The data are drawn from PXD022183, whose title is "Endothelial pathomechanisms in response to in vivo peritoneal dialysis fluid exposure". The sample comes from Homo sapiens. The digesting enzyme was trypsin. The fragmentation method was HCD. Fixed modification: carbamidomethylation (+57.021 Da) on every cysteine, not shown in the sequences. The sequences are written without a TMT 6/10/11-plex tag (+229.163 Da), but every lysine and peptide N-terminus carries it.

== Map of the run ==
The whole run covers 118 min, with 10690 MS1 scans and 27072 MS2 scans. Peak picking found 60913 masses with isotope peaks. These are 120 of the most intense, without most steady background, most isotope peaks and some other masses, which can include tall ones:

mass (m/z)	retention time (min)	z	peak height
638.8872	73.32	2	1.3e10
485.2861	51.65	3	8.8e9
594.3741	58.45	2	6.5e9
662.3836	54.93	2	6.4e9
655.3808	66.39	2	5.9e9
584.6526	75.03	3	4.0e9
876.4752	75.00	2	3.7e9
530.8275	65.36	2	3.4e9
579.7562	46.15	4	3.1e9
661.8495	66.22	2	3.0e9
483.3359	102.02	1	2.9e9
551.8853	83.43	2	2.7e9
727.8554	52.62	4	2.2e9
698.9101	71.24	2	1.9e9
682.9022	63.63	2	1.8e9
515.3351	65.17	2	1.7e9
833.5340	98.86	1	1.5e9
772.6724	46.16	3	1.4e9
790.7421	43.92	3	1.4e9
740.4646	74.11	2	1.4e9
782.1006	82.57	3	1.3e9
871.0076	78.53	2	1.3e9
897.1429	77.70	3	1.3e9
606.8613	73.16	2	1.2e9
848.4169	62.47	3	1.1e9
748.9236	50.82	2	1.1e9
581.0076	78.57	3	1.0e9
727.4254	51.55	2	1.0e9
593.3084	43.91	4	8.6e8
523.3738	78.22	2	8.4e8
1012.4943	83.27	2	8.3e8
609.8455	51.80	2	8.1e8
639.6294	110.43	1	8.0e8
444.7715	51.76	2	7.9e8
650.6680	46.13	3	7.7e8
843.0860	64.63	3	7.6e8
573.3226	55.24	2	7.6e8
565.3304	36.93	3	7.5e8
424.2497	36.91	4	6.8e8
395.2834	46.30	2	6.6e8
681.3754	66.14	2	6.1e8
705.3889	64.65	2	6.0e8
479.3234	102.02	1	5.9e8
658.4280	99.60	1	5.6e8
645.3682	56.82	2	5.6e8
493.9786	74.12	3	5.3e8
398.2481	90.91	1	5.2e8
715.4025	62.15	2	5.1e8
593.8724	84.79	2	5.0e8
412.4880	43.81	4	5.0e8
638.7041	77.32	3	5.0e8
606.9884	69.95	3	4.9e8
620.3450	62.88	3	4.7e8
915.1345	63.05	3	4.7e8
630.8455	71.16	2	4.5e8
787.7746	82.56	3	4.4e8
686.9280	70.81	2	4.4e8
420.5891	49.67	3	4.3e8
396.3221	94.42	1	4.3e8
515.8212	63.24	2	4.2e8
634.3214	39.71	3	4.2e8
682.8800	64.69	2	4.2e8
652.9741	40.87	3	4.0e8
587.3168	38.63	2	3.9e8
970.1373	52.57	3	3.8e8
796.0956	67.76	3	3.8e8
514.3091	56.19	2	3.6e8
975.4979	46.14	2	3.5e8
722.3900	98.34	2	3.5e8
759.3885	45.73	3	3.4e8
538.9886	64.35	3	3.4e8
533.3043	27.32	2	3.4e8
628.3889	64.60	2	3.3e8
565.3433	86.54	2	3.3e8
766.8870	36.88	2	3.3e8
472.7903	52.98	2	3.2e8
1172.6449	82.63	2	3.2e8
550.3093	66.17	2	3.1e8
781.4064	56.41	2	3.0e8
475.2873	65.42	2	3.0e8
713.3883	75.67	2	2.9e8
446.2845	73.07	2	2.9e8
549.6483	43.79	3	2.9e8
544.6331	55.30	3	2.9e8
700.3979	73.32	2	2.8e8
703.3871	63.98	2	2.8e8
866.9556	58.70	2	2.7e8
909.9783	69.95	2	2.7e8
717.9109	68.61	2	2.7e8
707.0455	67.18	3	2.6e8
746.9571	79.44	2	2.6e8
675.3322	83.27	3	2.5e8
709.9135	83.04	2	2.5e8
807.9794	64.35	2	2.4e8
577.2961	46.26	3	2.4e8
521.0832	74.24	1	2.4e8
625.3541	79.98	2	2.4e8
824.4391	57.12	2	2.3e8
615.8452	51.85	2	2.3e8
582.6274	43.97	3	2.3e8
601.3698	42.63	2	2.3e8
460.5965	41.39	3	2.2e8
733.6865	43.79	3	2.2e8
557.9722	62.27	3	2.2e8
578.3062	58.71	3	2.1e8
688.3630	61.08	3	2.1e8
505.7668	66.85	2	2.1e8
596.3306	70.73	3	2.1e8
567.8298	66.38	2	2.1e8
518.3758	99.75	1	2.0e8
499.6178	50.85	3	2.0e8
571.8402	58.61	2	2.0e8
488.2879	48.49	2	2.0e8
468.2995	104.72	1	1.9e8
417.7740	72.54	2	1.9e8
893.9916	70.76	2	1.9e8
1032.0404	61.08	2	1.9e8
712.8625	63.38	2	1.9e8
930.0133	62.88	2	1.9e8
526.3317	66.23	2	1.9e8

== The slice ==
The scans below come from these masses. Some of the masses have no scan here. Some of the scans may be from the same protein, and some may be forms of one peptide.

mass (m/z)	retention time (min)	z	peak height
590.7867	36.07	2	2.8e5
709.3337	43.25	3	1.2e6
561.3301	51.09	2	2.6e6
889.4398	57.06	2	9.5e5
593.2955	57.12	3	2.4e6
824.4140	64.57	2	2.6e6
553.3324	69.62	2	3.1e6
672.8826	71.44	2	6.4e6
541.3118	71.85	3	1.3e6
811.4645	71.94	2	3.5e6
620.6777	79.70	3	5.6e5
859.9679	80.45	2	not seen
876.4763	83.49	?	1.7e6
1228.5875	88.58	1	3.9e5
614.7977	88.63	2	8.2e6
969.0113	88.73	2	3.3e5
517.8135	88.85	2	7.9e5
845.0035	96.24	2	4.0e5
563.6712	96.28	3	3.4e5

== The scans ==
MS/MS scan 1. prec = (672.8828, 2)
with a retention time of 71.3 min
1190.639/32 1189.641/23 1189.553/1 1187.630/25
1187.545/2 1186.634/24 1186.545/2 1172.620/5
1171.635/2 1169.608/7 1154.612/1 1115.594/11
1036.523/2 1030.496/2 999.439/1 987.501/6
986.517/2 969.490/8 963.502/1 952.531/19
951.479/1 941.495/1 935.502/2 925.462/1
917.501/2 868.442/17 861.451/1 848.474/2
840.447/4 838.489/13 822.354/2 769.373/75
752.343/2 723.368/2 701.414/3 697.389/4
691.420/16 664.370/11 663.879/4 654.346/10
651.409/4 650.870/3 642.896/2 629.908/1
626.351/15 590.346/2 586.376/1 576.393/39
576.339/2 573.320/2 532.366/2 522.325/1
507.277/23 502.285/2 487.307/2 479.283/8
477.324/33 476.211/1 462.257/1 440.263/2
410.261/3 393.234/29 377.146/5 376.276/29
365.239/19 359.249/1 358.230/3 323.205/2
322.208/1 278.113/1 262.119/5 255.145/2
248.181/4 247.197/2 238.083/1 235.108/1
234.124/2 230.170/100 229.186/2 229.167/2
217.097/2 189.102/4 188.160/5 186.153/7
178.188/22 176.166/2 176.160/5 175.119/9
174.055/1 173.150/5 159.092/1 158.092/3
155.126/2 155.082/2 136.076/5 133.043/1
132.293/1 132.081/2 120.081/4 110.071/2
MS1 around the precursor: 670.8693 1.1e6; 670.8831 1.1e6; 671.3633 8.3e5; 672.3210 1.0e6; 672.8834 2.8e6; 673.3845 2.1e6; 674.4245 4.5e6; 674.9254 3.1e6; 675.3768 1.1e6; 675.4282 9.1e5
Potential peptides:
- YNFDVTK	0.99
Fragment ions: immonium F = 120.081 | immonium Y = 136.076 | whole tag = 230.170 | int(NF-28) = 234.124 | int(NF) = 262.119 | y1-17 = 359.249 | a1 = 365.239 | y1 = 376.276 | int(NFD) = 377.146 | b1 = 393.234 | int(NFDV) = 476.211 | y2 = 477.324 | a2 = 479.283 | b2 = 507.277 | y3 = 576.393 | a3 = 626.351 | b3 = 654.346 | parent-18^2 = 663.879 | parent-17^2 = 664.370 | y4 = 691.420 | b4-17 = 752.343 | b4 = 769.373 | y5 = 838.489 | a5 = 840.447 | b5 = 868.442 | y6-17 = 935.502 | a6 = 941.495 | b6-18 = 951.479 | y6 = 952.531 | b6 = 969.490

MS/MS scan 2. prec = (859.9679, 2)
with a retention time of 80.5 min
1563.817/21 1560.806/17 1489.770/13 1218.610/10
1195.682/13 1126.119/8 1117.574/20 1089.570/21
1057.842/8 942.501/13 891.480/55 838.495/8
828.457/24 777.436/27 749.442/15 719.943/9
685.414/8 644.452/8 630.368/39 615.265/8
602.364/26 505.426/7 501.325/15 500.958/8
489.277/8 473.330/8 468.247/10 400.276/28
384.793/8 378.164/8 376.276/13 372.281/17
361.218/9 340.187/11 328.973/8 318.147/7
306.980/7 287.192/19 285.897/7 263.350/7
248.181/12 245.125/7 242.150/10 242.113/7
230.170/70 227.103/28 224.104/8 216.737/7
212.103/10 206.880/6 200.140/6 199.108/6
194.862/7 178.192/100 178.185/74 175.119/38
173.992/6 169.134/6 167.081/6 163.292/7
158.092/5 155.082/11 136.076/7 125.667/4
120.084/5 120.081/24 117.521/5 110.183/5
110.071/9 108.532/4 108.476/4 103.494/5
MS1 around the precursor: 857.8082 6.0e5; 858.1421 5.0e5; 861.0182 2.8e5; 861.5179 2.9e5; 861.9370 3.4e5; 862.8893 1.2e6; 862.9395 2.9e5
Potential peptides:
- GLTEFNPEIQVSR	0.99
Fragment ions: immonium F = 120.081 | y1-17 = 158.092 | y1 = 175.119 | whole tag = 230.170 | y2-17 = 245.125 | b1 = 287.192 | int(PEI) = 340.187 | y3 = 361.218 | a2 = 372.281 | int(TEF) = 378.164 | b2 = 400.276 | int(PEIQ) = 468.247 | a3 = 473.330 | y4 = 489.277 | b3 = 501.325 | y5 = 602.364 | b4 = 630.368 | a5 = 749.442 | b5 = 777.436 | y7 = 828.457 | b6 = 891.480 | y8 = 942.501 | y9 = 1089.570 | b8 = 1117.574 | y10 = 1218.610

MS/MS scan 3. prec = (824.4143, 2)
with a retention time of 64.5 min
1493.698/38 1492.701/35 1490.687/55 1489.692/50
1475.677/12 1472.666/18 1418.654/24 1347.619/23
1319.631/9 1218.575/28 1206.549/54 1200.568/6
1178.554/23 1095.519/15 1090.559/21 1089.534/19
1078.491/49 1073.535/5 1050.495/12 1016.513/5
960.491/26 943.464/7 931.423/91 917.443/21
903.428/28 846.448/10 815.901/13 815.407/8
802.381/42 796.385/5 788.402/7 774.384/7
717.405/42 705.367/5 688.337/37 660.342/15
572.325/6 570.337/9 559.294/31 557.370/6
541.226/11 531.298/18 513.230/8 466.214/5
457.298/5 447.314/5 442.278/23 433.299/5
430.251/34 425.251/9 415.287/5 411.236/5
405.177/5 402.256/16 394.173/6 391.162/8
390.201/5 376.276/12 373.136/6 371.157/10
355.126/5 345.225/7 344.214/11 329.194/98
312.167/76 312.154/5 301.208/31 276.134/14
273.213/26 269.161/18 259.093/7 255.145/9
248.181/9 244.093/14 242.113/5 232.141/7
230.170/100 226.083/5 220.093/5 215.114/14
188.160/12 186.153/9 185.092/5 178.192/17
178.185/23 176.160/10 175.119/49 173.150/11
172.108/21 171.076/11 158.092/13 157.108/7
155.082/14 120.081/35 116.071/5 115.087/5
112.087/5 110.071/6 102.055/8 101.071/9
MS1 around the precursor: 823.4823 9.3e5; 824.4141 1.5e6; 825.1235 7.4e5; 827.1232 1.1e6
Potential peptides:
- AEEENEFQIPGR	0.99
Fragment ions: immonium Q = 101.071 | immonium E = 102.055 | immonium R-17 = 112.087 | immonium F = 120.081 | int(PG) = 155.082 | y1-18 = 157.108 | y1-17 = 158.092 | y1 = 175.119 | y2-17 = 215.114 | int(EN-18) = 226.083 | whole tag = 230.170 | y2 = 232.141 | int(EN) = 244.093 | int(EE) = 259.093 | a1 = 273.213 | int(FQ) = 276.134 | b1 = 301.208 | y3-17 = 312.167 | y3 = 329.194 | int(EEN-18) = 355.126 | int(EEN) = 373.136 | int(NEF) = 391.162 | a2 = 402.256 | int(EFQ) = 405.177 | y4-17 = 425.251 | b2 = 430.251 | y4 = 442.278 | a3 = 531.298 | b3 = 559.294 | y5 = 570.337 | a4 = 660.342 | b4 = 688.337 | y6 = 717.405 | a5 = 774.384 | b5 = 802.381 | parent-18^2 = 815.407 | parent-17^2 = 815.901 | y7 = 846.448 | a6 = 903.428 | b6 = 931.423 | y8-17 = 943.464 | y8 = 960.491 | a7 = 1050.495 | b7 = 1078.491 | y9 = 1089.534 | a8 = 1178.554 | y10-18 = 1200.568 | b8 = 1206.549 | y10 = 1218.575 | b9 = 1319.631 | y11 = 1347.619

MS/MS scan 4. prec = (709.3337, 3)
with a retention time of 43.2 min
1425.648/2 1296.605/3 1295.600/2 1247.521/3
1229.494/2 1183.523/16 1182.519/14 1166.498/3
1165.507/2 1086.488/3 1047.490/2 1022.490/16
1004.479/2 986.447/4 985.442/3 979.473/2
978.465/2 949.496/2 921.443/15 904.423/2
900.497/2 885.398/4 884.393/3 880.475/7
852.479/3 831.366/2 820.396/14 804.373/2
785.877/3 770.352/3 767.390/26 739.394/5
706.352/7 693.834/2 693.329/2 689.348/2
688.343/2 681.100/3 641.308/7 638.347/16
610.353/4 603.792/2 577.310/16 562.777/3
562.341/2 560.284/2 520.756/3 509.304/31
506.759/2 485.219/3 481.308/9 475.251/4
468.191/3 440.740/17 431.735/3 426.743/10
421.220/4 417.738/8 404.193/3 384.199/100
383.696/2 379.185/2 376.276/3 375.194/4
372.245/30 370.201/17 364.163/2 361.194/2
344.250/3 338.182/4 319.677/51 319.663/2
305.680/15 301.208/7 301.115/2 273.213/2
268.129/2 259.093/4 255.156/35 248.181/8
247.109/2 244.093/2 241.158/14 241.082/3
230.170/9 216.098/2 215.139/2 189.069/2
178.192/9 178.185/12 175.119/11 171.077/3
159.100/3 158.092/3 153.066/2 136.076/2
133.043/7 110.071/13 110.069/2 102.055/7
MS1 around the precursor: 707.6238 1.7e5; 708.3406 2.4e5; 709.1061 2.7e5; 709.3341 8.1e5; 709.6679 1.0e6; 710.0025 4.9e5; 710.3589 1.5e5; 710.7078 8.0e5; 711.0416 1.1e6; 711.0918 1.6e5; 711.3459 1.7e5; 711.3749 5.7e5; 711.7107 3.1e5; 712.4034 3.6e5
Potential peptides:
- AAHEEICTTNEGVM(+15.99)YR	0.99
Fragment ions: immonium E = 102.055 | immonium H = 110.071 | immonium C(cam) = 133.043 | immonium Y = 136.076 | y1-17 = 158.092 | y1 = 175.119 | int(TN) = 216.098 | whole tag = 230.170 | int(EE-18) = 241.082 | int(NE) = 244.093 | b3^2 = 255.156 | int(EE) = 259.093 | a1 = 273.213 | int(NEG) = 301.115 | b1 = 301.208 | b4^2 = 319.677 | y2 = 338.182 | a2 = 344.250 | b2 = 372.245 | b5-18^2 = 375.194 | b5^2 = 384.199 | y3-64 = 421.220 | b6-18^2 = 431.735 | b6^2 = 440.740 | y3-17 = 468.191 | a3 = 481.308 | y3 = 485.219 | b3 = 509.304 | b7^2 = 520.756 | y5-64 = 577.310 | a4 = 610.353 | b4 = 638.347 | y5 = 641.308 | y6-64 = 706.352 | a5 = 739.394 | b5 = 767.390 | y6 = 770.352 | y7-64 = 820.396 | a6 = 852.479 | b6 = 880.475 | y7 = 884.393 | y8-64 = 921.443 | y8 = 985.442 | b7-18 = 1022.490 | y9 = 1086.488 | y10-64 = 1182.519 | y10-64 13C = 1183.523 | y10-17 = 1229.494 | y11-64 = 1295.600 | y11-64 13C = 1296.605

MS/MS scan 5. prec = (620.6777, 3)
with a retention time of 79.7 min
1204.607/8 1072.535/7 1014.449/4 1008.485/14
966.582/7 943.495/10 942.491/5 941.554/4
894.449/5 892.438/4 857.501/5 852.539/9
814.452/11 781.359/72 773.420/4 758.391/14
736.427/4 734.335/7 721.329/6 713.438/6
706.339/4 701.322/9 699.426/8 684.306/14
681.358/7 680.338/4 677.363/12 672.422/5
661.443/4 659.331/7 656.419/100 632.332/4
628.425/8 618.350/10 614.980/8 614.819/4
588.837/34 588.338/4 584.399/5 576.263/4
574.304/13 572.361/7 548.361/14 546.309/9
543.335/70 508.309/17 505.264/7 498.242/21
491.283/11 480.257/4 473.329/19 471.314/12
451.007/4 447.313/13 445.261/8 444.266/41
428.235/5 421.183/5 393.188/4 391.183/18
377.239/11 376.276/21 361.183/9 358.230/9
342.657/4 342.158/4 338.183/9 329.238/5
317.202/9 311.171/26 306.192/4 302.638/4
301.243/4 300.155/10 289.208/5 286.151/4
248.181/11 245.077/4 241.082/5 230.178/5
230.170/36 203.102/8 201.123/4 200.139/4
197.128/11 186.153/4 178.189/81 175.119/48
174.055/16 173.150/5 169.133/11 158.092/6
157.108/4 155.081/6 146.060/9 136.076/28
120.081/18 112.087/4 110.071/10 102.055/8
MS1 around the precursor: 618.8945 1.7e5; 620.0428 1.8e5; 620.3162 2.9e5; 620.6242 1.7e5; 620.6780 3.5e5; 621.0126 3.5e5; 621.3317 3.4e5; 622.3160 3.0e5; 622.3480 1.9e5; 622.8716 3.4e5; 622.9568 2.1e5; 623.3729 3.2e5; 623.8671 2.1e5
Potential peptides:
- VDVIPVNLPGEHGQ(+0.98)R	0.95
Fragment ions: immonium E = 102.055 | immonium H = 110.071 | immonium R-17 = 112.087 | y1-18 = 157.108 | y1-17 = 158.092 | y1 = 175.119 | whole tag = 230.170 | y2-18 = 286.151 | a1 = 301.243 | int(PVN) = 311.171 | b1 = 329.238 | y6^2 = 342.657 | y3 = 361.183 | y7^2 = 391.183 | int(PGEH) = 421.183 | b2 = 444.266 | y4 = 498.242 | b3 = 543.335 | a4 = 628.425 | b4 = 656.419 | y6 = 684.306 | y7 = 781.359 | b6 = 852.539 | y8 = 894.449 | b7 = 966.582 | y9 = 1008.485 | y11 = 1204.607

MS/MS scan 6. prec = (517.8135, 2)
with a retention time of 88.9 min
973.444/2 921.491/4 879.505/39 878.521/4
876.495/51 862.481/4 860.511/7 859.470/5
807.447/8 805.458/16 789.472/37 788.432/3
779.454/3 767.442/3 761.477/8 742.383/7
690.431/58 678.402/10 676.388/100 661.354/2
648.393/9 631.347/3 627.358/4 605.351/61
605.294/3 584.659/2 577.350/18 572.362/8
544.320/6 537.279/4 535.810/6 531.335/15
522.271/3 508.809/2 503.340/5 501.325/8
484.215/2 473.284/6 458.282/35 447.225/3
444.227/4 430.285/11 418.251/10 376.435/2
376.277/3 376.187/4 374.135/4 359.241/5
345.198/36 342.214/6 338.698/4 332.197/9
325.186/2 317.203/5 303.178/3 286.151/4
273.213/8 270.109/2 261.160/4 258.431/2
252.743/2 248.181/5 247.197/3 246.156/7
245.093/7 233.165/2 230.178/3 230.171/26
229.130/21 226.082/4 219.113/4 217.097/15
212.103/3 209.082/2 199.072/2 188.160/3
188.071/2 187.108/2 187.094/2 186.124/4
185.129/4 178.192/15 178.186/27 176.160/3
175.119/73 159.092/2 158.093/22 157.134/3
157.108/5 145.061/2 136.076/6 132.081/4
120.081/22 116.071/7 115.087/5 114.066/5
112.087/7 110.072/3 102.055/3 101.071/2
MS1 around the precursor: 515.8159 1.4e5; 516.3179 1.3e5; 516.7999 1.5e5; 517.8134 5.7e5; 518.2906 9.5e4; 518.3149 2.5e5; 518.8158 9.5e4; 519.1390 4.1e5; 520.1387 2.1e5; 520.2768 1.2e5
Potential peptides:
- DLFALAR	0.99
Fragment ions: immonium R-17 = 112.087 | immonium F = 120.081 | y1-18 = 157.108 | int(AL-28) = 157.134 | y1-17 = 158.093 | y1 = 175.119 | int(AL) = 185.129 | int(FA) = 219.113 | y2-17 = 229.130 | whole tag = 230.171 | int(LF-28) = 233.165 | y2 = 246.156 | int(LF) = 261.160 | a1 = 317.203 | int(LFA) = 332.197 | y3-17 = 342.214 | b1 = 345.198 | y3 = 359.241 | b2 = 458.282 | parent-18^2 = 508.809 | y5 = 577.350 | b3 = 605.351 | a4 = 648.393 | b4 = 676.388 | y6 = 690.431 | a5 = 761.477 | b5 = 789.472 | b6 = 860.511

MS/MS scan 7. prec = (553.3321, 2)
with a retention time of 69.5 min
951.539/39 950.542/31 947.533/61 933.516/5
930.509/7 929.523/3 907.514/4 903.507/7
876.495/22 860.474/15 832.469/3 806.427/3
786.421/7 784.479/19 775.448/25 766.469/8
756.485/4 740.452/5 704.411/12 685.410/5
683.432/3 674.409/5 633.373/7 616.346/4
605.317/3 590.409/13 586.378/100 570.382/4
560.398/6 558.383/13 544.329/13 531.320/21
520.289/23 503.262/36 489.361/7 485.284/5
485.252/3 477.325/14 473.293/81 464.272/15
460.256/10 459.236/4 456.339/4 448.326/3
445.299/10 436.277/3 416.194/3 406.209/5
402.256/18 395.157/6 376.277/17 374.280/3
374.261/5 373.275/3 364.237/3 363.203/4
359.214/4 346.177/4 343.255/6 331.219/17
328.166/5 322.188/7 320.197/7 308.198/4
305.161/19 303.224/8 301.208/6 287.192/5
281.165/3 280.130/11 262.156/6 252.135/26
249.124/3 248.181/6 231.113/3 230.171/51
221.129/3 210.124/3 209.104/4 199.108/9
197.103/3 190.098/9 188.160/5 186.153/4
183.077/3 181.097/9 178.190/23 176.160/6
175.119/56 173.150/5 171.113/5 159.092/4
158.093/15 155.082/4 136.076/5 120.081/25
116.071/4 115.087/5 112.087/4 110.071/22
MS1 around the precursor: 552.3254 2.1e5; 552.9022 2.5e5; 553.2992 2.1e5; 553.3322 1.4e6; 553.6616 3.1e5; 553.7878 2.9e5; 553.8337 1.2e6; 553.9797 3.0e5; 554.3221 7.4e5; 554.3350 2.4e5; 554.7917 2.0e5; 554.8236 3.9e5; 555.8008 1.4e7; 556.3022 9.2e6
Potential peptides:
- TAALPTFR	0.99
Fragment ions: immonium R-17 = 112.087 | immonium F = 120.081 | y1-17 = 158.093 | int(PT-28) = 171.113 | y1 = 175.119 | int(PT-18) = 181.097 | int(PT) = 199.108 | int(TF-28) = 221.129 | whole tag = 230.171 | int(TF-18) = 231.113 | int(TF) = 249.124 | y4-17^2 = 252.135 | a1 = 303.224 | y2-17 = 305.161 | y2 = 322.188 | int(PTF-18) = 328.166 | b1 = 331.219 | int(PTF) = 346.177 | a2 = 374.261 | b2 = 402.256 | y3-17 = 406.209 | a3 = 445.299 | b3 = 473.293 | y4-17 = 503.262 | y4 = 520.289 | parent-18^2 = 544.329 | a4 = 558.383 | b4 = 586.378 | y5-17 = 616.346 | y5 = 633.373 | b5 = 683.432 | y6 = 704.411 | a6 = 756.485 | b6-18 = 766.469 | y7 = 775.448 | b6 = 784.479

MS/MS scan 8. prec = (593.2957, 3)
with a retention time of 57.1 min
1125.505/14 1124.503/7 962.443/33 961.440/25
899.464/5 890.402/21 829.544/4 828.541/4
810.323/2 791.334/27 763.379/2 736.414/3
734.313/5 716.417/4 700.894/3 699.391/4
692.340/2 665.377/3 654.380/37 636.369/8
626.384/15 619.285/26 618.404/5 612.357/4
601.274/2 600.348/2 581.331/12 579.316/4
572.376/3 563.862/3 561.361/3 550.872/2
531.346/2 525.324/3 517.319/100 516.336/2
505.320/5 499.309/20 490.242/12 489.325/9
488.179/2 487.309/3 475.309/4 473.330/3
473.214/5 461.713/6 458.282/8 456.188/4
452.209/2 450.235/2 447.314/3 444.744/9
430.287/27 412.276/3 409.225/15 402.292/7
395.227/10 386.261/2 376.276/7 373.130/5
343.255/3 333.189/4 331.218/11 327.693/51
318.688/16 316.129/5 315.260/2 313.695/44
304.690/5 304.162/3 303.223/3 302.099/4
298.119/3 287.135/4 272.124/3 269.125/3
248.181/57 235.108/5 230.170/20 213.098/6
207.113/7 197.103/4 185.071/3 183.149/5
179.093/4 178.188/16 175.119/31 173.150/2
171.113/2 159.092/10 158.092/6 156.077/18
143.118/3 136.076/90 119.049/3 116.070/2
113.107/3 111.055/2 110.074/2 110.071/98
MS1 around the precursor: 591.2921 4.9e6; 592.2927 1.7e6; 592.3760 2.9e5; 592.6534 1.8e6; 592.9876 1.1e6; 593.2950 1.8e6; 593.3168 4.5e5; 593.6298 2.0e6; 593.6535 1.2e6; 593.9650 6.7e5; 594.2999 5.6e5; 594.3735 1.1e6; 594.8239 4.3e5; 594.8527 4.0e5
Potential peptides:
- TVSHYAVGDEWER	0.99
Fragment ions: immonium H = 110.071 | immonium Y = 136.076 | int(AV-28) = 143.118 | y1-17 = 158.092 | immonium W = 159.092 | int(AV) = 171.113 | y1 = 175.119 | int(YA-28) = 207.113 | whole tag = 230.170 | int(YA) = 235.108 | int(VGD) = 272.124 | y2-17 = 287.135 | int(EW-18) = 298.119 | int(GDE) = 302.099 | a1 = 303.223 | y2 = 304.162 | int(EW) = 316.129 | b4-18^2 = 318.688 | b4^2 = 327.693 | b1 = 331.218 | a2 = 402.292 | b5^2 = 409.225 | b2-18 = 412.276 | b2 = 430.287 | b6^2 = 444.744 | y3-17 = 473.214 | int(GDEW) = 488.179 | a3 = 489.325 | y3 = 490.242 | b3-18 = 499.309 | b3 = 517.319 | y4-18 = 601.274 | y4 = 619.285 | a4 = 626.384 | b4-18 = 636.369 | b4 = 654.380 | y5 = 734.313 | y6 = 791.334 | y7 = 890.402 | y8 = 961.440 | y9 = 1124.503

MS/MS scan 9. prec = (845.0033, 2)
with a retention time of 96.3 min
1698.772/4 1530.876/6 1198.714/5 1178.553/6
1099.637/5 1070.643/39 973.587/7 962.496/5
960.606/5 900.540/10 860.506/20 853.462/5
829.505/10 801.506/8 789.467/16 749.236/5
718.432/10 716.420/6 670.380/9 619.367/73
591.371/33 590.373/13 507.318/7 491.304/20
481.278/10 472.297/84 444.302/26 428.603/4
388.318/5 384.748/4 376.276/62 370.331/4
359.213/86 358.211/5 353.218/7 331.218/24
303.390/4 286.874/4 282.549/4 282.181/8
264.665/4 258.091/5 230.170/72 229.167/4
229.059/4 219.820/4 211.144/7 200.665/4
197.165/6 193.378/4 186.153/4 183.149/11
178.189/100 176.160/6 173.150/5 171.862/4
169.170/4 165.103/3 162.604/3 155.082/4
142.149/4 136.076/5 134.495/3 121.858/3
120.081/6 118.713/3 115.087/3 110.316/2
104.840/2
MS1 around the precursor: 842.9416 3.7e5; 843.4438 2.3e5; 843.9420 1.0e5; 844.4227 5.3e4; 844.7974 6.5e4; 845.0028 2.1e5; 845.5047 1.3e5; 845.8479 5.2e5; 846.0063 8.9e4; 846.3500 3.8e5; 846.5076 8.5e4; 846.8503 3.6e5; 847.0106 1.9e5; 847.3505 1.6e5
Potential peptides:
- ELFPIAAQVDK	0.99
Fragment ions: immonium F = 120.081 | int(PI-28) = 183.149 | int(PI) = 211.144 | whole tag = 230.170 | int(PIA) = 282.181 | a1 = 331.218 | int(PIAA) = 353.218 | int(LFP) = 358.211 | b1 = 359.213 | y1 = 376.276 | a2 = 444.302 | b2 = 472.297 | int(PIAAQ) = 481.278 | y2 = 491.304 | y3 = 590.373 | a3 = 591.371 | b3 = 619.367 | b4 = 716.420 | y4 = 718.432 | y5 = 789.467 | a5 = 801.506 | b5 = 829.505 | y6 = 860.506 | b6 = 900.540 | y7 = 973.587 | y8 = 1070.643 | b8 = 1099.637 | b9 = 1198.714

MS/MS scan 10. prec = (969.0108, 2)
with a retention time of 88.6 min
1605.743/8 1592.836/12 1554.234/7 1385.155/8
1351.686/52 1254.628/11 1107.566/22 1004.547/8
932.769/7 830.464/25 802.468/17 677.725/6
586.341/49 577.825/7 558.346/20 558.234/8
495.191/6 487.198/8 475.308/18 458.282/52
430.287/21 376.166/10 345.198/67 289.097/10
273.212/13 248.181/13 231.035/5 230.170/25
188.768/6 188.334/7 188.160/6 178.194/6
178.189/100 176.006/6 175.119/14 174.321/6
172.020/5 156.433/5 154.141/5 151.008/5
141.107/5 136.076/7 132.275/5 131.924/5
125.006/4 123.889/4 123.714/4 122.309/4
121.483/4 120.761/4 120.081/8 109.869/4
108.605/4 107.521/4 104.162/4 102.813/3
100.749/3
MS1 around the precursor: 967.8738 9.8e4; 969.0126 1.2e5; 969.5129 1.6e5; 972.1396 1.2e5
Potential peptides:
- DLQPFPTCQALVYR	0.90
Fragment ions: immonium F = 120.081 | immonium Y = 136.076 | y1 = 175.119 | whole tag = 230.170 | int(CQ) = 289.097 | b1 = 345.198 | a2 = 430.287 | b2 = 458.282 | int(PTCQ) = 487.198 | int(PTCQA) = 558.234 | a3 = 558.346 | b3 = 586.341 | a5 = 802.468 | b5 = 830.464 | y9 = 1107.566 | y10 = 1254.628 | y11 = 1351.686 | y13 = 1592.836

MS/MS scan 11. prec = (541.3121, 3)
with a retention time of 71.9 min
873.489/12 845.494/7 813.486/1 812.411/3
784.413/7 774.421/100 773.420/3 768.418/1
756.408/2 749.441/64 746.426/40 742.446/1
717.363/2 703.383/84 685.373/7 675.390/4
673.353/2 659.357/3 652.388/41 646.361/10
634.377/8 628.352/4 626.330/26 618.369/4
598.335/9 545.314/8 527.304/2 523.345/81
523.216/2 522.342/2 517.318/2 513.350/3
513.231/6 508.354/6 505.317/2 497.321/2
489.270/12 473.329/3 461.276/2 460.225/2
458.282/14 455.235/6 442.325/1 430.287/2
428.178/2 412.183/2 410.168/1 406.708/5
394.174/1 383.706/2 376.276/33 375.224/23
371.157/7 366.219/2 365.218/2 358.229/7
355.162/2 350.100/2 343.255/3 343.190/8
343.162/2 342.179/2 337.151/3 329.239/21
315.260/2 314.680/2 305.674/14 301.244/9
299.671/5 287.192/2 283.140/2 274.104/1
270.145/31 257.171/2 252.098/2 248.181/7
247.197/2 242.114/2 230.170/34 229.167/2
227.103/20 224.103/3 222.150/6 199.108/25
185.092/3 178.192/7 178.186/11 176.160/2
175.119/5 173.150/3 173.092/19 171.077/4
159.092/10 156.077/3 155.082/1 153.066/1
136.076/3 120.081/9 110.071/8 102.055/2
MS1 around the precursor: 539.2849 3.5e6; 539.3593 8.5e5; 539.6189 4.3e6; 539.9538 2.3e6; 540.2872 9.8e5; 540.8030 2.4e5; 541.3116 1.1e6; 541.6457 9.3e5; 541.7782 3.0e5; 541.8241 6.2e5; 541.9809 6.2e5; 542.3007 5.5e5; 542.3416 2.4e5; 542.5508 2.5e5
Potential peptides:
- VESTGAVPEFK	0.99
Fragment ions: immonium E = 102.055 | immonium F = 120.081 | int(PE-28) = 199.108 | int(PE) = 227.103 | whole tag = 230.170 | a1 = 301.244 | b1 = 329.239 | y4-18^2 = 366.219 | y4^2 = 375.224 | y1 = 376.276 | a2 = 430.287 | b2 = 458.282 | a3 = 517.318 | y2 = 523.345 | b3-18 = 527.304 | b3 = 545.314 | a4 = 618.369 | b4-18 = 628.352 | y3-18 = 634.377 | b4 = 646.361 | y3 = 652.388 | a5 = 675.390 | b5-18 = 685.373 | b5 = 703.383 | a6 = 746.426 | y4 = 749.441 | b6-18 = 756.408 | b6 = 774.421 | a7 = 845.494 | b7 = 873.489

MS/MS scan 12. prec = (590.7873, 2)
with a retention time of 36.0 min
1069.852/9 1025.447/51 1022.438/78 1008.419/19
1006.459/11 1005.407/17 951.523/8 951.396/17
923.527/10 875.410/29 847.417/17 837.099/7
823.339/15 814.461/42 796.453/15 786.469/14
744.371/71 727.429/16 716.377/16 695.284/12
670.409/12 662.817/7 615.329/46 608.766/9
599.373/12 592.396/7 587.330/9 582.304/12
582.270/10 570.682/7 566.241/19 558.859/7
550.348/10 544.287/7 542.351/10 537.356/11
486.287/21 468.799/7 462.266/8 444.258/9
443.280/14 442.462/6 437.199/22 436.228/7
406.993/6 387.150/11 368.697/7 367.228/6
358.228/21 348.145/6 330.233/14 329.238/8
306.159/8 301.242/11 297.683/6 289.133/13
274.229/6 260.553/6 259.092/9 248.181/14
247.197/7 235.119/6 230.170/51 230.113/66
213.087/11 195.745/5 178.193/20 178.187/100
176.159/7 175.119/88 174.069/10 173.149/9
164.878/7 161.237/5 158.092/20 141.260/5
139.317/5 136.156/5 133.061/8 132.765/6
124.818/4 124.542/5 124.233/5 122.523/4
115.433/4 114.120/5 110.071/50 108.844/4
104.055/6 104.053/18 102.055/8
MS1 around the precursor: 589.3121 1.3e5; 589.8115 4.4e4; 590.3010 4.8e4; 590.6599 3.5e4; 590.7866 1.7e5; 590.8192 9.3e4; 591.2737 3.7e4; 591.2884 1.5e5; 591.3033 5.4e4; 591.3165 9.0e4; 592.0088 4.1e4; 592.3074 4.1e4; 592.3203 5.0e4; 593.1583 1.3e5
Potential peptides:
- QQEEMMR	0.99
Fragment ions: immonium E = 102.055 | immonium M = 104.053 | y1-17 = 158.092 | y1 = 175.119 | whole tag = 230.170 | y2-17 = 289.133 | y2 = 306.159 | a1 = 330.233 | y5^2 = 348.145 | b1 = 358.228 | int(QEE) = 387.150 | y3 = 437.199 | b2 = 486.287 | y4 = 566.241 | parent-17^2 = 582.270 | a3 = 587.330 | b3 = 615.329 | y5 = 695.284 | a4 = 716.377 | b4 = 744.371 | y6 = 823.339 | a5 = 847.417 | b5 = 875.410 | b6 = 1006.459

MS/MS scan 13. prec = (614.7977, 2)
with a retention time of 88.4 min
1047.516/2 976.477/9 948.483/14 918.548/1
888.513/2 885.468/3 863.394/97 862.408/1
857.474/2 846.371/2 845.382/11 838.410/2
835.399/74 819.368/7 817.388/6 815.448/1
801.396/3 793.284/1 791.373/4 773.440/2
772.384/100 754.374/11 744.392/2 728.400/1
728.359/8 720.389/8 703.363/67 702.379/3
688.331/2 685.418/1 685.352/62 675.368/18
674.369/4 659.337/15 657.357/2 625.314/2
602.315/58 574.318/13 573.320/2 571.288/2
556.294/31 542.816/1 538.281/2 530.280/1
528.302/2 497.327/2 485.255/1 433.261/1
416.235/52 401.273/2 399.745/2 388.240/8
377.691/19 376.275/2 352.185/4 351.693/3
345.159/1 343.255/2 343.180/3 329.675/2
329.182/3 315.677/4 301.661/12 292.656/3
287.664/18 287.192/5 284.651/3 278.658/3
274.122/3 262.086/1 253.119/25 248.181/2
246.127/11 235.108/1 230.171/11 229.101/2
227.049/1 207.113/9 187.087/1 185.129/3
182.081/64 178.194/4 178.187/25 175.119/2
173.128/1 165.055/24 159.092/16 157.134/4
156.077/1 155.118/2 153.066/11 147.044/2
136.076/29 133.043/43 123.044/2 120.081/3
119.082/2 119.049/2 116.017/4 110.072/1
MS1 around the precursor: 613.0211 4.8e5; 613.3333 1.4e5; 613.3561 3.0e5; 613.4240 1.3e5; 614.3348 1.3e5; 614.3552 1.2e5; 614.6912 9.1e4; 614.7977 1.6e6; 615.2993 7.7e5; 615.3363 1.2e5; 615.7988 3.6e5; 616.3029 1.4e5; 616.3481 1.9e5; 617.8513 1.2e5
Potential peptides:
- GEWTCIAY	0.99
Fragment ions: immonium C(cam) = 133.043 | immonium Y = 136.076 | int(IA-28) = 157.134 | immonium W = 159.092 | y1 = 182.081 | int(IA) = 185.129 | whole tag = 230.171 | y2-18 = 235.108 | int(CI-28) = 246.127 | y2 = 253.119 | int(TC) = 262.086 | int(CI) = 274.122 | b1 = 287.192 | int(CIA) = 345.159 | a2 = 388.240 | b2 = 416.235 | a3 = 574.318 | b3 = 602.315 | a4 = 675.368 | b4-18 = 685.352 | b4 = 703.363 | a5 = 835.399 | b5-18 = 845.382 | b5 = 863.394 | a6 = 948.483 | b6 = 976.477 | b7 = 1047.516

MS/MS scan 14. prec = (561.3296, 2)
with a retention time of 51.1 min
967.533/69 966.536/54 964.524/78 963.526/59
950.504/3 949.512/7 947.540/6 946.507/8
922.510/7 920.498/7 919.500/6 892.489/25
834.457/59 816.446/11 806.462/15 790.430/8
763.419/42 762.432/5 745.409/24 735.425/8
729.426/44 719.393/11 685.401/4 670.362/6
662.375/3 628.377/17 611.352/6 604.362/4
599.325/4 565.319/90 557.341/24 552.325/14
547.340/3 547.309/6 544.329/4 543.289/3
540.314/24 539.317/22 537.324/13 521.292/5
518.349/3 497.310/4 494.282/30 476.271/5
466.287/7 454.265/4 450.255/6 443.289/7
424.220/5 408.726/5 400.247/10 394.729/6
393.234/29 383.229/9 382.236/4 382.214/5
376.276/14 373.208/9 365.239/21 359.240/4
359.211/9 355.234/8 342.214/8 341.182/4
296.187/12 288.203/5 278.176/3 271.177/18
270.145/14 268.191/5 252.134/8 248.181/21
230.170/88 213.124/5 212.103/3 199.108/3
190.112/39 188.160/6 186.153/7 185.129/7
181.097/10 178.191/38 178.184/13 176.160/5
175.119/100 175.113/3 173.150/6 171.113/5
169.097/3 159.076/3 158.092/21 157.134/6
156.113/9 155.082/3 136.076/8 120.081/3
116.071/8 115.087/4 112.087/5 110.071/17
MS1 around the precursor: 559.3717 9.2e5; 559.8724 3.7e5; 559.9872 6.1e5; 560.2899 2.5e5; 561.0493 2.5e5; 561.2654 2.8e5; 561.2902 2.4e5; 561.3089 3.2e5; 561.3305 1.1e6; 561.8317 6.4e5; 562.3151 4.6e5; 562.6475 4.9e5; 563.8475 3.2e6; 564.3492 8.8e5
Potential peptides:
- YTAPTAIR	0.99
Fragment ions: immonium R-17 = 112.087 | immonium Y = 136.076 | int(AI-28) = 157.134 | y1-17 = 158.092 | int(AP) = 169.097 | int(PT-28) = 171.113 | y1 = 175.119 | int(PT-18) = 181.097 | int(AI) = 185.129 | int(PT) = 199.108 | whole tag = 230.170 | int(TAP-18) = 252.134 | int(TAP) = 270.145 | y2-17 = 271.177 | y2 = 288.203 | int(APTA) = 341.182 | y3-17 = 342.214 | y3 = 359.240 | a1 = 365.239 | int(PTAI) = 383.229 | b1 = 393.234 | a2 = 466.287 | b2-18 = 476.271 | b2 = 494.282 | a3 = 537.324 | y5-17 = 540.314 | b3-18 = 547.309 | parent-18^2 = 552.325 | y5 = 557.341 | b3 = 565.319 | y6-17 = 611.352 | y6 = 628.377 | b4 = 662.375 | y7 = 729.426 | a5 = 735.425 | b5-18 = 745.409 | b5 = 763.419 | a6 = 806.462 | b6-18 = 816.446 | b6 = 834.457 | b7 = 947.540

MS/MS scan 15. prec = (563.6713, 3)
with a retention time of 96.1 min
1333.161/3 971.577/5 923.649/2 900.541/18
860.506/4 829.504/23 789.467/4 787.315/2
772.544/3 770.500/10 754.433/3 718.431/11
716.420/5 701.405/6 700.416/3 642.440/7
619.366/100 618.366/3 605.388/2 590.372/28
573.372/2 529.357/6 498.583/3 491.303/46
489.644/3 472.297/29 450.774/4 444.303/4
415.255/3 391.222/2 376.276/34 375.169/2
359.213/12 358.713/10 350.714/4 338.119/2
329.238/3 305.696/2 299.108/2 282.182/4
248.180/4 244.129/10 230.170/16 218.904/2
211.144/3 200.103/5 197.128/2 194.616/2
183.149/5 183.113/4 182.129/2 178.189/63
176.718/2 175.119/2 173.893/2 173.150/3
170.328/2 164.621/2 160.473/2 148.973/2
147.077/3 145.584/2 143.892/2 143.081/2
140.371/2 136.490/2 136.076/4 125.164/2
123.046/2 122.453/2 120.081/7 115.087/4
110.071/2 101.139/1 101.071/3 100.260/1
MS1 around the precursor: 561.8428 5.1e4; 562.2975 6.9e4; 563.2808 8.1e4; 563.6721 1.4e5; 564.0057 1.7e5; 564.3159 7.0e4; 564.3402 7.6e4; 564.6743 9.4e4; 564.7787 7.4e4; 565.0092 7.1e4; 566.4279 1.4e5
The same neutral mass as scan 9, in a different charge state and at about the same time. The peaks in common include scan 9's b5, b6, y1, y2, y3, y4, y5 and y6.
Potential peptides:
- ELFPIAAQVDK	0.99
Fragment ions: immonium Q = 101.071 | int(AA-28) = 115.087 | immonium F = 120.081 | int(AA) = 143.081 | int(PI-28) = 183.149 | int(AQ) = 200.103 | int(PI) = 211.144 | whole tag = 230.170 | int(PIA) = 282.182 | y4-18^2 = 350.714 | b1 = 359.213 | y1 = 376.276 | a2 = 444.303 | b2 = 472.297 | y2 = 491.303 | y3 = 590.372 | b3 = 619.366 | y4-18 = 700.416 | y4-17 = 701.405 | b4 = 716.420 | y4 = 718.431 | y5 = 789.467 | b5 = 829.504 | y6 = 860.506 | b6 = 900.541 | b7 = 971.577

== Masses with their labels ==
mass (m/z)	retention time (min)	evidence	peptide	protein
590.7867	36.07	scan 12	QQEEMMR	NONO
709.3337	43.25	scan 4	AAHEEICTTNEGVM(+15.99)YR	FN1
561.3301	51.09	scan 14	YTAPTAIR	ACSS2
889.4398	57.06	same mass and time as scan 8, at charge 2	TVSHYAVGDEWER	FN1
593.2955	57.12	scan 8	TVSHYAVGDEWER	FN1
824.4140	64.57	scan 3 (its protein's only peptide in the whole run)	AEEENEFQIPGR	SPART (rests on one peptide)
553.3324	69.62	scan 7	TAALPTFR	TMEM30A (or a close relative)
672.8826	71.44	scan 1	YNFDVTK	ACSS2
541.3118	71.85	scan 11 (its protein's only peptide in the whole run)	VESTGAVPEFK	HSDL2 (rests on one peptide)
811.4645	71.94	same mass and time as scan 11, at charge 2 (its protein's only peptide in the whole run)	VESTGAVPEFK	HSDL2 (rests on one peptide)
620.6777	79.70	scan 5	VDVIPVNLPGEHGQ(+0.98)R	FN1
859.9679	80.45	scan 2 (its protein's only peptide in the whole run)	GLTEFNPEIQVSR	RCC1L (rests on one peptide)
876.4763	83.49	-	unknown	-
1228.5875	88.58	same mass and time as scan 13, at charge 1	GEWTCIAY	FN1
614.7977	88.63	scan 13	GEWTCIAY	FN1
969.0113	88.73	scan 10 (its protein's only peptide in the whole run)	DLQPFPTCQALVYR	BOP1 (rests on one peptide)
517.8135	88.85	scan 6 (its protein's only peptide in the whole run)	DLFALAR	AFG3L2 (rests on one peptide)
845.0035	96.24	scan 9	ELFPIAAQVDK	ACADS
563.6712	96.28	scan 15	ELFPIAAQVDK	ACADS

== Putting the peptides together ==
- Scans 1 and 14: 2 peptides of Acetyl-coenzyme A synthetase, cytoplasmic (ACSS2, Q9NR19). These scans cover residues 82-88 and 407-414 of its 701 residues.
- Scans 4, 5, 8 and 13: 4 peptides of Fibronectin (FN1, P02751). These scans cover residues 464-479, 504-511, 939-953 and 2302-2314 of its 2477 residues.